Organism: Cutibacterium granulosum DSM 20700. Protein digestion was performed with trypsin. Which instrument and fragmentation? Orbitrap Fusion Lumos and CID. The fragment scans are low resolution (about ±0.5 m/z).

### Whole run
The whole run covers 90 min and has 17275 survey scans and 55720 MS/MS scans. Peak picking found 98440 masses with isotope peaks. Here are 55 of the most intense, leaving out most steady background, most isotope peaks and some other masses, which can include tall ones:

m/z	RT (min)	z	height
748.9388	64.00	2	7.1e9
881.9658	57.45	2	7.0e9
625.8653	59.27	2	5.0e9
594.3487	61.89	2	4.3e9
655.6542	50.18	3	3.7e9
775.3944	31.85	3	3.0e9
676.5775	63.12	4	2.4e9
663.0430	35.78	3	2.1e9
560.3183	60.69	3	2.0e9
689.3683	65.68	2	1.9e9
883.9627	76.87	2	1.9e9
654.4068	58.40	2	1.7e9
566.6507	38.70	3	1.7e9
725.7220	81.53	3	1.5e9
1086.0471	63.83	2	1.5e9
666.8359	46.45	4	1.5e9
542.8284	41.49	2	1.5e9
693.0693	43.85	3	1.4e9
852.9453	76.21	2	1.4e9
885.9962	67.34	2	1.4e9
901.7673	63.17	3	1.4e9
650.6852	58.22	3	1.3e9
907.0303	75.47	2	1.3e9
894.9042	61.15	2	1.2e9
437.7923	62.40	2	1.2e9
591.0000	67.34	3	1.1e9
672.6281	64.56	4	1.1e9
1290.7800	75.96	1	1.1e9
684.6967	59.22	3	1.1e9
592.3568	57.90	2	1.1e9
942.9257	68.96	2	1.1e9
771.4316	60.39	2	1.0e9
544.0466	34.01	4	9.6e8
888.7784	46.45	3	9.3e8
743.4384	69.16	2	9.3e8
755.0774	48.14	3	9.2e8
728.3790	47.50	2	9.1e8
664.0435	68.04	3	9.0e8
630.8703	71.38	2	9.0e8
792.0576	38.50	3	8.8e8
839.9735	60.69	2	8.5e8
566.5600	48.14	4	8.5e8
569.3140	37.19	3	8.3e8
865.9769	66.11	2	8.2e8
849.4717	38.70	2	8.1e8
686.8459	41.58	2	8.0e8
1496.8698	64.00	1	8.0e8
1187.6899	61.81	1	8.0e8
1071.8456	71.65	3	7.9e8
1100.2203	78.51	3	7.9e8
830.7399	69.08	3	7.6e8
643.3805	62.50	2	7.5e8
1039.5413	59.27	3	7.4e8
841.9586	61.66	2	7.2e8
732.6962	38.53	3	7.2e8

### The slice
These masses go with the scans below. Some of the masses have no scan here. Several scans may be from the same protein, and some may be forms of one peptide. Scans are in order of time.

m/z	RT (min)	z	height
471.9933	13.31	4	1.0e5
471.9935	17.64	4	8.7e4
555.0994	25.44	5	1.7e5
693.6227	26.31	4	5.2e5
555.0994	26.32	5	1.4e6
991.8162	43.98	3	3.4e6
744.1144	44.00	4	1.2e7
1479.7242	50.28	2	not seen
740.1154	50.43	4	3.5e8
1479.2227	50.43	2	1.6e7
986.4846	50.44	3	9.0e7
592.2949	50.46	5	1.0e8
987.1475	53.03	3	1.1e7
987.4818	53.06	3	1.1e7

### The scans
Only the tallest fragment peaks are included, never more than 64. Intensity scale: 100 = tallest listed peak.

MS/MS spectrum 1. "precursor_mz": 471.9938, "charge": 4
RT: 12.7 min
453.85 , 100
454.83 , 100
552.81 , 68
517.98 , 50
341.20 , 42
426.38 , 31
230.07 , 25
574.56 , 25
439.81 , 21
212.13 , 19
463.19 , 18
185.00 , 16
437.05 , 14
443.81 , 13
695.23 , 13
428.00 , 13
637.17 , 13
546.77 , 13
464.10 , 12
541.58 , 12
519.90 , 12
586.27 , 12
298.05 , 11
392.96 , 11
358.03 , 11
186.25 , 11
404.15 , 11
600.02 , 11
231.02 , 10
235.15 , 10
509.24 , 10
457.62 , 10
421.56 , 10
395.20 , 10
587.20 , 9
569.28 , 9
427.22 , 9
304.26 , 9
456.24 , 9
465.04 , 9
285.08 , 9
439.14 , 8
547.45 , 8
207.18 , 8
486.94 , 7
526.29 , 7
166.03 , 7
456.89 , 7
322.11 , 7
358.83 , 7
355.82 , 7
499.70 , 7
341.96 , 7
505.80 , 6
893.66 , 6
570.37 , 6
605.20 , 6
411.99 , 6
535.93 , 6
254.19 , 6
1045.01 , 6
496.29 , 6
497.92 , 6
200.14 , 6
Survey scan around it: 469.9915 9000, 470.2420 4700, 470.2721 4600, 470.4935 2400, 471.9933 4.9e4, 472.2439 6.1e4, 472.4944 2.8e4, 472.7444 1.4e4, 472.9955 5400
Best candidate: TKPHC[Carbamidomethyl]NIGTIGHIDHGK
How sure: near certain
Ion assignments: 552.81 (y15(3+) or b10-H2O(2+)) | 517.98 (y10(2+)) | 341.20 (y3) | 426.38 (b7(2+)) | 230.07 (b2) | 439.81 (b12(3+)) | 212.13 (b2-H2O) | 421.56 (y12(3+)) | 569.28 (y5) | 456.24 (y4) | 285.08 (y5(2+)) | 439.14 (y4-NH3 or y8(2+)) | 496.29 (b9-H2O(2+))

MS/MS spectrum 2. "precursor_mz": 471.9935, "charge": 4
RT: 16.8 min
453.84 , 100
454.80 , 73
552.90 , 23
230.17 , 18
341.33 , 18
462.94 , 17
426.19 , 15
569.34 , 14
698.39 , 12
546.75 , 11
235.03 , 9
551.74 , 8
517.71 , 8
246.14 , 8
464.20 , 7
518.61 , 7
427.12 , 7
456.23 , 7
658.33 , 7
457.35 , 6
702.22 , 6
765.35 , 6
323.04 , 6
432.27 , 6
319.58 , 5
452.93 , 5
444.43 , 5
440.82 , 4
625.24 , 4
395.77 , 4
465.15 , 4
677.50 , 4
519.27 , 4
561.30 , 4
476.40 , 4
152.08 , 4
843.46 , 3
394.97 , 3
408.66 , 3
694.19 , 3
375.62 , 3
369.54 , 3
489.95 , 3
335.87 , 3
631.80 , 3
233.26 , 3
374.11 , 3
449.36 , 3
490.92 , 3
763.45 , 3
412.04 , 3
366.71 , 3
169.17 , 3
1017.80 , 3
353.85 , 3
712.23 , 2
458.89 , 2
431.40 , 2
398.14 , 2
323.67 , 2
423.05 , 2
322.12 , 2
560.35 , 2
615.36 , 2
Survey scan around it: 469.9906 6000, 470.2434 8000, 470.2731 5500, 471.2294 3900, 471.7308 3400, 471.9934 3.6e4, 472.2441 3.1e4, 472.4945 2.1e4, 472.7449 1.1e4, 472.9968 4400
The same precursor as scan 1, but 4 min later. Recurring here: scan 1's b2, b7(2+), y3, y4 and y5.
Best candidate: TKPHC[Carbamidomethyl]NIGTIGHIDHGK
How sure: near certain
Ion assignments: 552.90 (b10-H2O(2+) or y15(3+)) | 230.17 (b2) | 341.33 (y3) | 426.19 (b7(2+)) | 569.34 (y5) | 546.75 (y15-H2O(3+)) | 464.20 (b4) | 456.23 (y4) | 763.45 (y7)

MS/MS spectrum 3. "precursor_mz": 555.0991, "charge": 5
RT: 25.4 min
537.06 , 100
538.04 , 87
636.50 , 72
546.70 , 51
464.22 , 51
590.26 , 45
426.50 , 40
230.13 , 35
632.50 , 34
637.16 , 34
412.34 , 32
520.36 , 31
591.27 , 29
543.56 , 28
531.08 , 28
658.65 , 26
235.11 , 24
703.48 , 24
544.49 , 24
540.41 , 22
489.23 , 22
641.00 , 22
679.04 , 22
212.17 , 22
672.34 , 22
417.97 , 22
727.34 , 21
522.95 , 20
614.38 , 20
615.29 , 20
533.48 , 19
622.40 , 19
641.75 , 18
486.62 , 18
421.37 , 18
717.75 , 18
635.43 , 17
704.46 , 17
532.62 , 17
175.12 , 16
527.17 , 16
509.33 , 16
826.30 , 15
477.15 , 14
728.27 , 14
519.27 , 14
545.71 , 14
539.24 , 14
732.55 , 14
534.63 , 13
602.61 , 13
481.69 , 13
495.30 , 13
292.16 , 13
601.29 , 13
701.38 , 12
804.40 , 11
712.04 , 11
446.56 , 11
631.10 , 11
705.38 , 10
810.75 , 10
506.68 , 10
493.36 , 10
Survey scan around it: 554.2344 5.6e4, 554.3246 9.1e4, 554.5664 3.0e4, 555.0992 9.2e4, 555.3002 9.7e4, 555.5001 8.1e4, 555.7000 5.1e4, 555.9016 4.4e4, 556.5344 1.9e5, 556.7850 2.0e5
Against scan 2, this peptide measures about 886.51 Da heavier. Recurring here: scan 2's b2, b4 and b7(2+).
Best candidate: TKPHC[Carbamidomethyl]NIGTIGHIDHGKTTLTAAISK
How sure: near certain
Ion assignments: 464.22 (b4) | 590.26 (y6) | 426.50 (b7(2+)) | 230.13 (b2) | 703.48 (y7) | 489.23 (y5) | 804.40 (y8)

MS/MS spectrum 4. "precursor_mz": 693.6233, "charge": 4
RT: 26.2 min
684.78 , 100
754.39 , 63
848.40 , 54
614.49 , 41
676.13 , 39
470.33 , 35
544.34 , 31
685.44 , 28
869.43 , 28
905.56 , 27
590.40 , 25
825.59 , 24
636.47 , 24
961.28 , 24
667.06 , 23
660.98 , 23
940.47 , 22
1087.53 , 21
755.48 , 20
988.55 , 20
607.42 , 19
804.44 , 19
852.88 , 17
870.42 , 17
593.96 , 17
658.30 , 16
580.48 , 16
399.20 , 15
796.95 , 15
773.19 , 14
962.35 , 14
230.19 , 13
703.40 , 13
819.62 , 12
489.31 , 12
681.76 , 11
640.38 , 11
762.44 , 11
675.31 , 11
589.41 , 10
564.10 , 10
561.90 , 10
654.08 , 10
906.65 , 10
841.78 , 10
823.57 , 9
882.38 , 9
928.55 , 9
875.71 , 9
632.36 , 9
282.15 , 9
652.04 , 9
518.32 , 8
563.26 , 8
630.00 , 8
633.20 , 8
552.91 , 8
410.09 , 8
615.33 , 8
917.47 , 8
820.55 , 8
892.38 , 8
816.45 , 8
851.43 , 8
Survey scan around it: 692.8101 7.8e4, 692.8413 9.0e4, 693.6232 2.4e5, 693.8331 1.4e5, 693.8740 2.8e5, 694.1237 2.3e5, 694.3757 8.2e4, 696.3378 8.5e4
The same neutral mass as scan 3, in a different charge state. Shared peaks include that scan's b2, y5, y6, y7 and y8.
Best candidate: TKPHC[Carbamidomethyl]NIGTIGHIDHGKTTLTAAISK
How sure: near certain
Ion assignments: 848.40 (y24(3+)) | 614.49 (y12(2+)) | 685.44 (y7-H2O) | 905.56 (y9) | 590.40 (y6) | 825.59 (y16(2+)) | 961.28 (y19(2+)) | 804.44 (y8) | 796.95 (y15(2+)) | 773.19 (b14(2+)) | 230.19 (b2) | 703.40 (y7) | 489.31 (y5) | 561.90 (b10(2+)) | 906.65 (y9 M+1) | 841.78 (b15(2+)) | 882.38 (y17(2+)) | 816.45 (y16-H2O(2+)) | 851.43 (b7)

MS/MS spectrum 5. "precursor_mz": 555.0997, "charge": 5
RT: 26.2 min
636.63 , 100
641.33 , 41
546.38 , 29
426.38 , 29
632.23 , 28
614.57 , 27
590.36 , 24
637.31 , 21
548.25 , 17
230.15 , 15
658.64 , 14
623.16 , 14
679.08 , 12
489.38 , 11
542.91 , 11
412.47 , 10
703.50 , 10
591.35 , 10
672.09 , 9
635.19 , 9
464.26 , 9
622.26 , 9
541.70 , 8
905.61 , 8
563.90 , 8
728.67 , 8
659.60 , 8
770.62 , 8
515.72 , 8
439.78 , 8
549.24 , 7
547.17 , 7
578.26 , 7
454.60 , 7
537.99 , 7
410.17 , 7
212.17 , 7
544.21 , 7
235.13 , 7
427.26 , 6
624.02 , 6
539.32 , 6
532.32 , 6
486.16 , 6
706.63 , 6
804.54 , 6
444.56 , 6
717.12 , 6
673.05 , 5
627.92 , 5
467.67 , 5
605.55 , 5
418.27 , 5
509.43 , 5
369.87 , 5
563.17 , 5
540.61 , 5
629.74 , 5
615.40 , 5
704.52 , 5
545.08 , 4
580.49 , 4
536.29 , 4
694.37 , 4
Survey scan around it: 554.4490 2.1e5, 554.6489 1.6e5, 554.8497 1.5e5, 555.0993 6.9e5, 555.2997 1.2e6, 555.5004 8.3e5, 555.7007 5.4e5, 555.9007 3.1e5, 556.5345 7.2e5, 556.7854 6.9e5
The same neutral mass as scan 4, in a different charge state and at about the same time. Recurring here: that scan's b2, y5, y6, y7, y8, y9 and y12(2+).
Best candidate: TKPHC[Carbamidomethyl]NIGTIGHIDHGKTTLTAAISK
How sure: near certain
Ion assignments: 641.33 (y19(3+)) | 426.38 (b7(2+)) | 614.57 (y12(2+)) | 590.36 (y6) | 230.15 (b2) | 623.16 (b17(3+)) | 679.08 (y20(3+)) | 489.38 (y5) | 703.50 (y7) | 591.35 (y6 M+1) | 672.09 (y13(2+)) | 464.26 (b4) | 622.26 (y18(3+)) | 905.61 (y9) | 212.17 (b2-H2O) | 804.54 (y8) | 418.27 (y4) | 704.52 (y7 M+1)

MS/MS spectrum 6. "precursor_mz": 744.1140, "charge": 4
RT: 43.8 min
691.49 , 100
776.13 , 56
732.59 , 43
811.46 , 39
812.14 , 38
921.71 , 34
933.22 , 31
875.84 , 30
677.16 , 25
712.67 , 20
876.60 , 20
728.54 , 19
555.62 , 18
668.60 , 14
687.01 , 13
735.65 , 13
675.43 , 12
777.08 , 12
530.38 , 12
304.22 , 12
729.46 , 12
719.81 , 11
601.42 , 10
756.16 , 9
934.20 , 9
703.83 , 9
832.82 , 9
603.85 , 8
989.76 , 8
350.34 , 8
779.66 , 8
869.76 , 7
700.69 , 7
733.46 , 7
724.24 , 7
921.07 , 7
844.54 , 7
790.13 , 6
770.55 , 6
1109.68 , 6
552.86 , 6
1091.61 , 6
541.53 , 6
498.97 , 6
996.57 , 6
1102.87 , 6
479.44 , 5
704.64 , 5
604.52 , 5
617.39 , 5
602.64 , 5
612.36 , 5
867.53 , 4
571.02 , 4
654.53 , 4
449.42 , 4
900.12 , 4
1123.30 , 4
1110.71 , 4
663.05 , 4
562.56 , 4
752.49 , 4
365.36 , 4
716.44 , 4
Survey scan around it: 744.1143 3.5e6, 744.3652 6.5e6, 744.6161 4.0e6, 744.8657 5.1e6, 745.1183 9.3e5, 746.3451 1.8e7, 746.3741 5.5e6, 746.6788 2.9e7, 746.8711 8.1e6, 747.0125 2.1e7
Best candidate: VLHEKYPELNEASPFDM[Oxidation]IDKAPEER
How sure: near certain
Ion assignments: 776.13 (y13(2+)) | 732.59 (y12(2+)) | 811.46 (y14(2+)) | 933.22 (y16(2+)) | 875.84 (y15(2+) or y22(3+)) | 677.16 (b11(2+)) | 712.67 (b12(2+)) | 555.62 (b9(2+)) | 735.65 (y19(3+)) | 530.38 (y4) | 304.22 (y2) | 601.42 (y5) | 756.16 (b13(2+)) | 832.82 (y21(3+)) | 989.76 (y17(2+)) | 350.34 (b3) | 844.54 (y7) | 770.55 (b6) | 1109.68 (b9) | 552.86 (y9(2+)) | 1091.61 (b9-H2O) | 996.57 (b8) | 1102.87 (y19(2+)) | 867.53 (b7) | 1123.30 (b19(2+)) | 1110.71 (b9 M+1) | 752.49 (b6-H2O) | 365.36 (y6(2+))

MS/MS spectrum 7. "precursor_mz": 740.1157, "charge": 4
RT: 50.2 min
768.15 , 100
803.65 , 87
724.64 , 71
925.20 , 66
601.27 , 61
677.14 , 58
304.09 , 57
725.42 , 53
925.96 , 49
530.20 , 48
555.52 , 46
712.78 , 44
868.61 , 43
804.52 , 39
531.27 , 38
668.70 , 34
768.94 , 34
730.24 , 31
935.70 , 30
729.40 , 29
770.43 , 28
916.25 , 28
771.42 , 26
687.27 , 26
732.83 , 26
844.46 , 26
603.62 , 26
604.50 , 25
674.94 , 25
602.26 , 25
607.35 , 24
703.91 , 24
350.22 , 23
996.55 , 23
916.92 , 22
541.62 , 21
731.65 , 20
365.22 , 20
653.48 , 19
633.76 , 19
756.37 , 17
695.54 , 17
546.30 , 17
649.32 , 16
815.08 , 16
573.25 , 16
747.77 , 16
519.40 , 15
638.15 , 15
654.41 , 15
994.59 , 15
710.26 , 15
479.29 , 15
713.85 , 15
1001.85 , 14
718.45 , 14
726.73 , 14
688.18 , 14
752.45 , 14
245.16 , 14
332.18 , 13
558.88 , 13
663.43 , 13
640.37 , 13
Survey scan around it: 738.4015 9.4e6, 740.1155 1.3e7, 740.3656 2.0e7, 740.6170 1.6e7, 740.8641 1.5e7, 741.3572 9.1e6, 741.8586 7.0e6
Relative to scan 6, the neutral mass is about 15.99 Da lighter. Shared peaks include scan 6's b11(2+), b12(2+), b13(2+), y2, y4, y5, y6(2+) and y7. Moved by the same mass, divided by the ion's charge: that scan's y12(2+) to 724.64, y13(2+) to 768.15, y14(2+) to 803.65, y16(2+) to 925.20, y19(3+) to 730.24.
Best candidate: VLHEKYPELNEASPFDMIDKAPEER
How sure: near certain
Ion assignments: 768.15 (y13(2+)) | 803.65 (y14(2+)) | 724.64 (y12(2+)) | 925.20 (y16(2+)) | 601.27 (y5) | 677.14 (b11(2+)) | 304.09 (y2) | 530.20 (y4) | 555.52 (b9(2+)) | 712.78 (b12(2+)) | 730.24 (y19(3+)) | 935.70 (b16(2+)) | 729.40 (y6) | 770.43 (b6) | 844.46 (y7) | 602.26 (y5 M+1) | 607.35 (b5) | 350.22 (b3) | 996.55 (b8) | 365.22 (y6(2+)) | 756.37 (b13(2+)) | 479.29 (b4) | 332.18 (b3-H2O)

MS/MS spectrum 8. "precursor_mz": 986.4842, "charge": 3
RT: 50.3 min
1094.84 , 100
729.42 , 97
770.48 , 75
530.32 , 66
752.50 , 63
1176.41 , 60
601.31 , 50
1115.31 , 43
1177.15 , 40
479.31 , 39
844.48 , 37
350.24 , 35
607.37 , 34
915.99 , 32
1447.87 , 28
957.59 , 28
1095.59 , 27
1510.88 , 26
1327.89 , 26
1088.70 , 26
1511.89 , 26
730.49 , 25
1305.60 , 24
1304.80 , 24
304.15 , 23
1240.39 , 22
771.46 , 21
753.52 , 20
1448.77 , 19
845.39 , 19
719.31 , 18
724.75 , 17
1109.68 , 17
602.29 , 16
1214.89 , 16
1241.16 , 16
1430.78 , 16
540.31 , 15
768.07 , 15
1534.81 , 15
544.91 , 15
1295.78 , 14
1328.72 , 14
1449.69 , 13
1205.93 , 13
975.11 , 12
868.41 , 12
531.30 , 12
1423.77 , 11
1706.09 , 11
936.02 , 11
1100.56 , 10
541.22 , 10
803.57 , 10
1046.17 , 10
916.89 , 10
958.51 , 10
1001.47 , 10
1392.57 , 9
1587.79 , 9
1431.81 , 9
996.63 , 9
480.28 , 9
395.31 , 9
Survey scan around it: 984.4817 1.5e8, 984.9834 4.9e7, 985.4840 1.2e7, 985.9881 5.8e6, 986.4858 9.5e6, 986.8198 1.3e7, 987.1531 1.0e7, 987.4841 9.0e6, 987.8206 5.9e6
The same neutral mass as scan 7, in a different charge state and at about the same time. The peaks in common include scan 7's b8, y2, y4, y5, y6, y7, y13(2+) and y14(2+).
Best candidate: VLHEKYPELNEASPFDMIDKAPEER
How sure: near certain
Ion assignments: 1094.84 (y19(2+)) | 729.42 (y6) | 770.48 (b6) | 530.32 (y4) | 752.50 (b6-H2O) | 1176.41 (y20(2+)) | 601.31 (y5) | 1115.31 (b19(2+)) | 479.31 (b4) | 844.48 (y7) | 350.24 (b3) | 607.37 (b5) | 915.99 (y23(3+) or y16-H2O(2+)) | 1447.87 (y12) | 957.59 (y8) | 1510.88 (b13) | 1327.89 (b23(2+)) | 1088.70 (y9) | 1511.89 (b13 M+1) | 730.49 (y6 M+1) | 1304.80 (y22(2+)) | 304.15 (y2) | 1240.39 (y21(2+)) | 771.46 (b6 M+1) | 753.52 (b6-H2O M+1) | 1448.77 (y12 M+1) | 845.39 (y7 M+1) | 1109.68 (b9) | 602.29 (y5 M+1) | 1214.89 (b21(2+)) | 768.07 (y13(2+)) | 1534.81 (y13) | 544.91 (y9(2+)) | 1295.78 (y22-H2O(2+)) | 531.30 (y4 M+1) | 1423.77 (b12) | 803.57 (y14(2+)) | 1046.17 (y18(2+)) | 958.51 (y8 M+1) | 1001.47 (b17(2+)) | 1392.57 (b24(2+)) | 1587.79 (y14-H2O) | 996.63 (b8) | 480.28 (b4 M+1)

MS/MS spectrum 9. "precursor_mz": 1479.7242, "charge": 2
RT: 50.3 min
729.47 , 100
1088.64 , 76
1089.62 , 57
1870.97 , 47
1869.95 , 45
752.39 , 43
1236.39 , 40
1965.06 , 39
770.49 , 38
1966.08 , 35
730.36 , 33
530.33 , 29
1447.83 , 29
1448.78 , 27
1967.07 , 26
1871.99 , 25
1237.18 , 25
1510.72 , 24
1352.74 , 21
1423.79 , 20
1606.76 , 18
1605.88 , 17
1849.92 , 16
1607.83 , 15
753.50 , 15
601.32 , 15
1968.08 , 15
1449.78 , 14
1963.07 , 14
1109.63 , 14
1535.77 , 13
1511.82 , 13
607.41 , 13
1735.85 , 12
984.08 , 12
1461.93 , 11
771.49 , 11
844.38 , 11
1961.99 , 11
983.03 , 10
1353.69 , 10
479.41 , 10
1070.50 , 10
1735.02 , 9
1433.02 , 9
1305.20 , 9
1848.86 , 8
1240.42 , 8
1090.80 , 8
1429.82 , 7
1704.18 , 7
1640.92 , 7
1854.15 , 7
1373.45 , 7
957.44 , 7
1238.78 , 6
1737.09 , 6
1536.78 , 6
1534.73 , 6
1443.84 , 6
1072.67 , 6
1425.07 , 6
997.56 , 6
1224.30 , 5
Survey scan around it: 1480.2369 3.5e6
Best candidate: VLHEKYPELNEASPFDMIDKAPEER isolated at M+1
How sure: near certain
Ion assignments: 729.47 (y6) | 1088.64 (y9) | 1089.62 (y9 M+1) | 1870.97 (b16 M+1) | 1869.95 (b16) | 752.39 (b6-H2O) | 770.49 (b6) | 730.36 (y6 M+1) | 530.33 (y4) | 1447.83 (y12) | 1448.78 (y12 M+1) | 1510.72 (b13) | 1352.74 (b11) | 1423.79 (b12) | 1606.76 (y14 M+1) | 1605.88 (y14) | 601.32 (y5) | 1963.07 (y17 M+1) | 1109.63 (b9) | 1511.82 (b13 M+1) | 607.41 (b5) | 1735.85 (y15 M+1) | 771.49 (b6 M+1) | 844.38 (y7) | 1961.99 (y17) | 1353.69 (b11 M+1) | 479.41 (b4) | 1070.50 (y9-H2O) | 1735.02 (y15) | 1848.86 (y16) | 1240.42 (y21(2+)) | 1373.45 (y23(2+)) | 957.44 (y8) | 1534.73 (y13)

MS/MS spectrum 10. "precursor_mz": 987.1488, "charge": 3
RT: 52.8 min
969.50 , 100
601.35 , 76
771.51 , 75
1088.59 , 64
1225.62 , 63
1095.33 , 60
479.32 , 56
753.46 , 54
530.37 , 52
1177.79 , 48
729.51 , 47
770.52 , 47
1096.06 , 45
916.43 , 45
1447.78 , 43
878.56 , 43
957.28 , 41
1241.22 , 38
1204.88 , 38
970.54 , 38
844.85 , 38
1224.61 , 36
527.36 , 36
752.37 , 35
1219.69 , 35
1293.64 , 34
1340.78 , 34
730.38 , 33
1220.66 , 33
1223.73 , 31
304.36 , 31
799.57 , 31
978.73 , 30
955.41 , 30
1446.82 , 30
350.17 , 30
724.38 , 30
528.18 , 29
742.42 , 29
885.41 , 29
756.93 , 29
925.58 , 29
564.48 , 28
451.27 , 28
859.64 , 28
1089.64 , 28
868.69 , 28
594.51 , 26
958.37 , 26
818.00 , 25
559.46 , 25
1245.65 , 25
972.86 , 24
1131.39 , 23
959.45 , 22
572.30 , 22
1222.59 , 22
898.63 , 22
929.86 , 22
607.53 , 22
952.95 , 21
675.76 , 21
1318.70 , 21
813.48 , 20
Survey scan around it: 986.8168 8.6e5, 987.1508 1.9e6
Best candidate: VLHEKYP[Oxidation]DLNEASPFDMIDKAPEER
How sure: very likely
Lower-ranked matches: VLHEKYPDLNEASPFDM[Oxidation]IDKAPEER, long shot
Positional isomers that this scan does not fully resolve.
Ion assignments under the best match: 601.35 (y5) | 1088.59 (y9) | 1225.62 (b10) | 479.32 (b4) | 753.46 (b6-NH3) | 530.37 (y4) | 729.51 (y6) | 770.52 (b6) | 1447.78 (y12) | 1241.22 (y21(2+)) | 304.36 (y2 or b5(2+)) | 350.17 (b3) | 724.38 (y12(2+)) | 756.93 (b13(2+)) | 1089.64 (y9 M+1) | 607.53 (b5)

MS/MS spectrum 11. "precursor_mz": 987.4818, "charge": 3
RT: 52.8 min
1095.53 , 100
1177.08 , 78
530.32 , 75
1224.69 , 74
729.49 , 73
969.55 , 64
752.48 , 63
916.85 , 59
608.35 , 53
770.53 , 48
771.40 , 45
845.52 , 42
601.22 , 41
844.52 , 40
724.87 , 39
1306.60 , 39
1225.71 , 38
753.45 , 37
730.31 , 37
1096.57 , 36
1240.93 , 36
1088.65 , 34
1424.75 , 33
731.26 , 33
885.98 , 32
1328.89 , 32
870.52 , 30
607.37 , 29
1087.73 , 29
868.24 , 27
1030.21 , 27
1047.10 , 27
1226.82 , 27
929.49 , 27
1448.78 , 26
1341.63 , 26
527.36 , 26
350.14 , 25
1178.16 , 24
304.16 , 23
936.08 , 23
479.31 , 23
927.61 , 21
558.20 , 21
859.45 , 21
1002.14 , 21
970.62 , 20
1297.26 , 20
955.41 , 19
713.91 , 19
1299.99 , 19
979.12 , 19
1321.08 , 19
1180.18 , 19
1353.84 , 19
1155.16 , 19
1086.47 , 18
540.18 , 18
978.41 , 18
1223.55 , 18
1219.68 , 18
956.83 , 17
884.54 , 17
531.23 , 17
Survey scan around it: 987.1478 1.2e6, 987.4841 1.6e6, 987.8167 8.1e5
Best candidate: VLHEKYPDLNEASPFDM[Oxidation]IDKAPEER isolated at M+1
How sure: near certain
Ion assignments: 1095.53 (y19(2+)) | 1177.08 (y20(2+)) | 530.32 (y4) | 729.49 (y6) | 752.48 (b6-H2O) | 916.85 (y23(3+)) | 770.53 (b6) | 601.22 (y5) | 844.52 (y7) | 753.45 (b6-H2O M+1) | 730.31 (y6 M+1) | 1240.93 (y21(2+)) | 1328.89 (b23(2+)) | 607.37 (b5) | 1047.10 (y18(2+)) | 929.49 (b24(3+)) | 350.14 (b3) | 304.16 (y2) | 479.31 (b4) | 1002.14 (b17(2+)) | 1180.18 (b20(2+)) | 1219.68 (y10) | 531.23 (y4 M+1)

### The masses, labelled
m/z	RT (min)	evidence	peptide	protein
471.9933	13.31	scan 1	TKPHC[Carbamidomethyl]NIGTIGHIDHGK	tuf
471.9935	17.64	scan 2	TKPHC[Carbamidomethyl]NIGTIGHIDHGK	tuf
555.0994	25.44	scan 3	TKPHC[Carbamidomethyl]NIGTIGHIDHGKTTLTAAISK	tuf
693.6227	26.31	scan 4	TKPHC[Carbamidomethyl]NIGTIGHIDHGKTTLTAAISK	tuf
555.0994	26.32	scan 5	TKPHC[Carbamidomethyl]NIGTIGHIDHGKTTLTAAISK	tuf
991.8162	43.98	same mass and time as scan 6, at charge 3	VLHEKYPELNEASPFDM[Oxidation]IDKAPEER	tuf
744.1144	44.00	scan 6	VLHEKYPELNEASPFDM[Oxidation]IDKAPEER	tuf
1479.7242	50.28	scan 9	VLHEKYPELNEASPFDMIDKAPEER isolated at M+1	tuf
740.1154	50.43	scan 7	VLHEKYPELNEASPFDMIDKAPEER	tuf
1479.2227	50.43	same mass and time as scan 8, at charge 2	VLHEKYPELNEASPFDMIDKAPEER	tuf
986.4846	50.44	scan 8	VLHEKYPELNEASPFDMIDKAPEER	tuf
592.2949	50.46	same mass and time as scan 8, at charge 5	VLHEKYPELNEASPFDMIDKAPEER	tuf
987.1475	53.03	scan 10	VLHEKYP[Oxidation]DLNEASPFDMIDKAPEER (site uncertain)	a variant or close relative of tuf
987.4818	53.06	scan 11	VLHEKYPDLNEASPFDM[Oxidation]IDKAPEER isolated at M+1	a variant or close relative of tuf

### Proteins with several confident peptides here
- Scans 1, 2, 3, 4, 5, 6, 7, 8, 9, 10 and 11: 4 peptides of Elongation factor Tu (tuf, A0A9X5LVN5) or of its close relatives.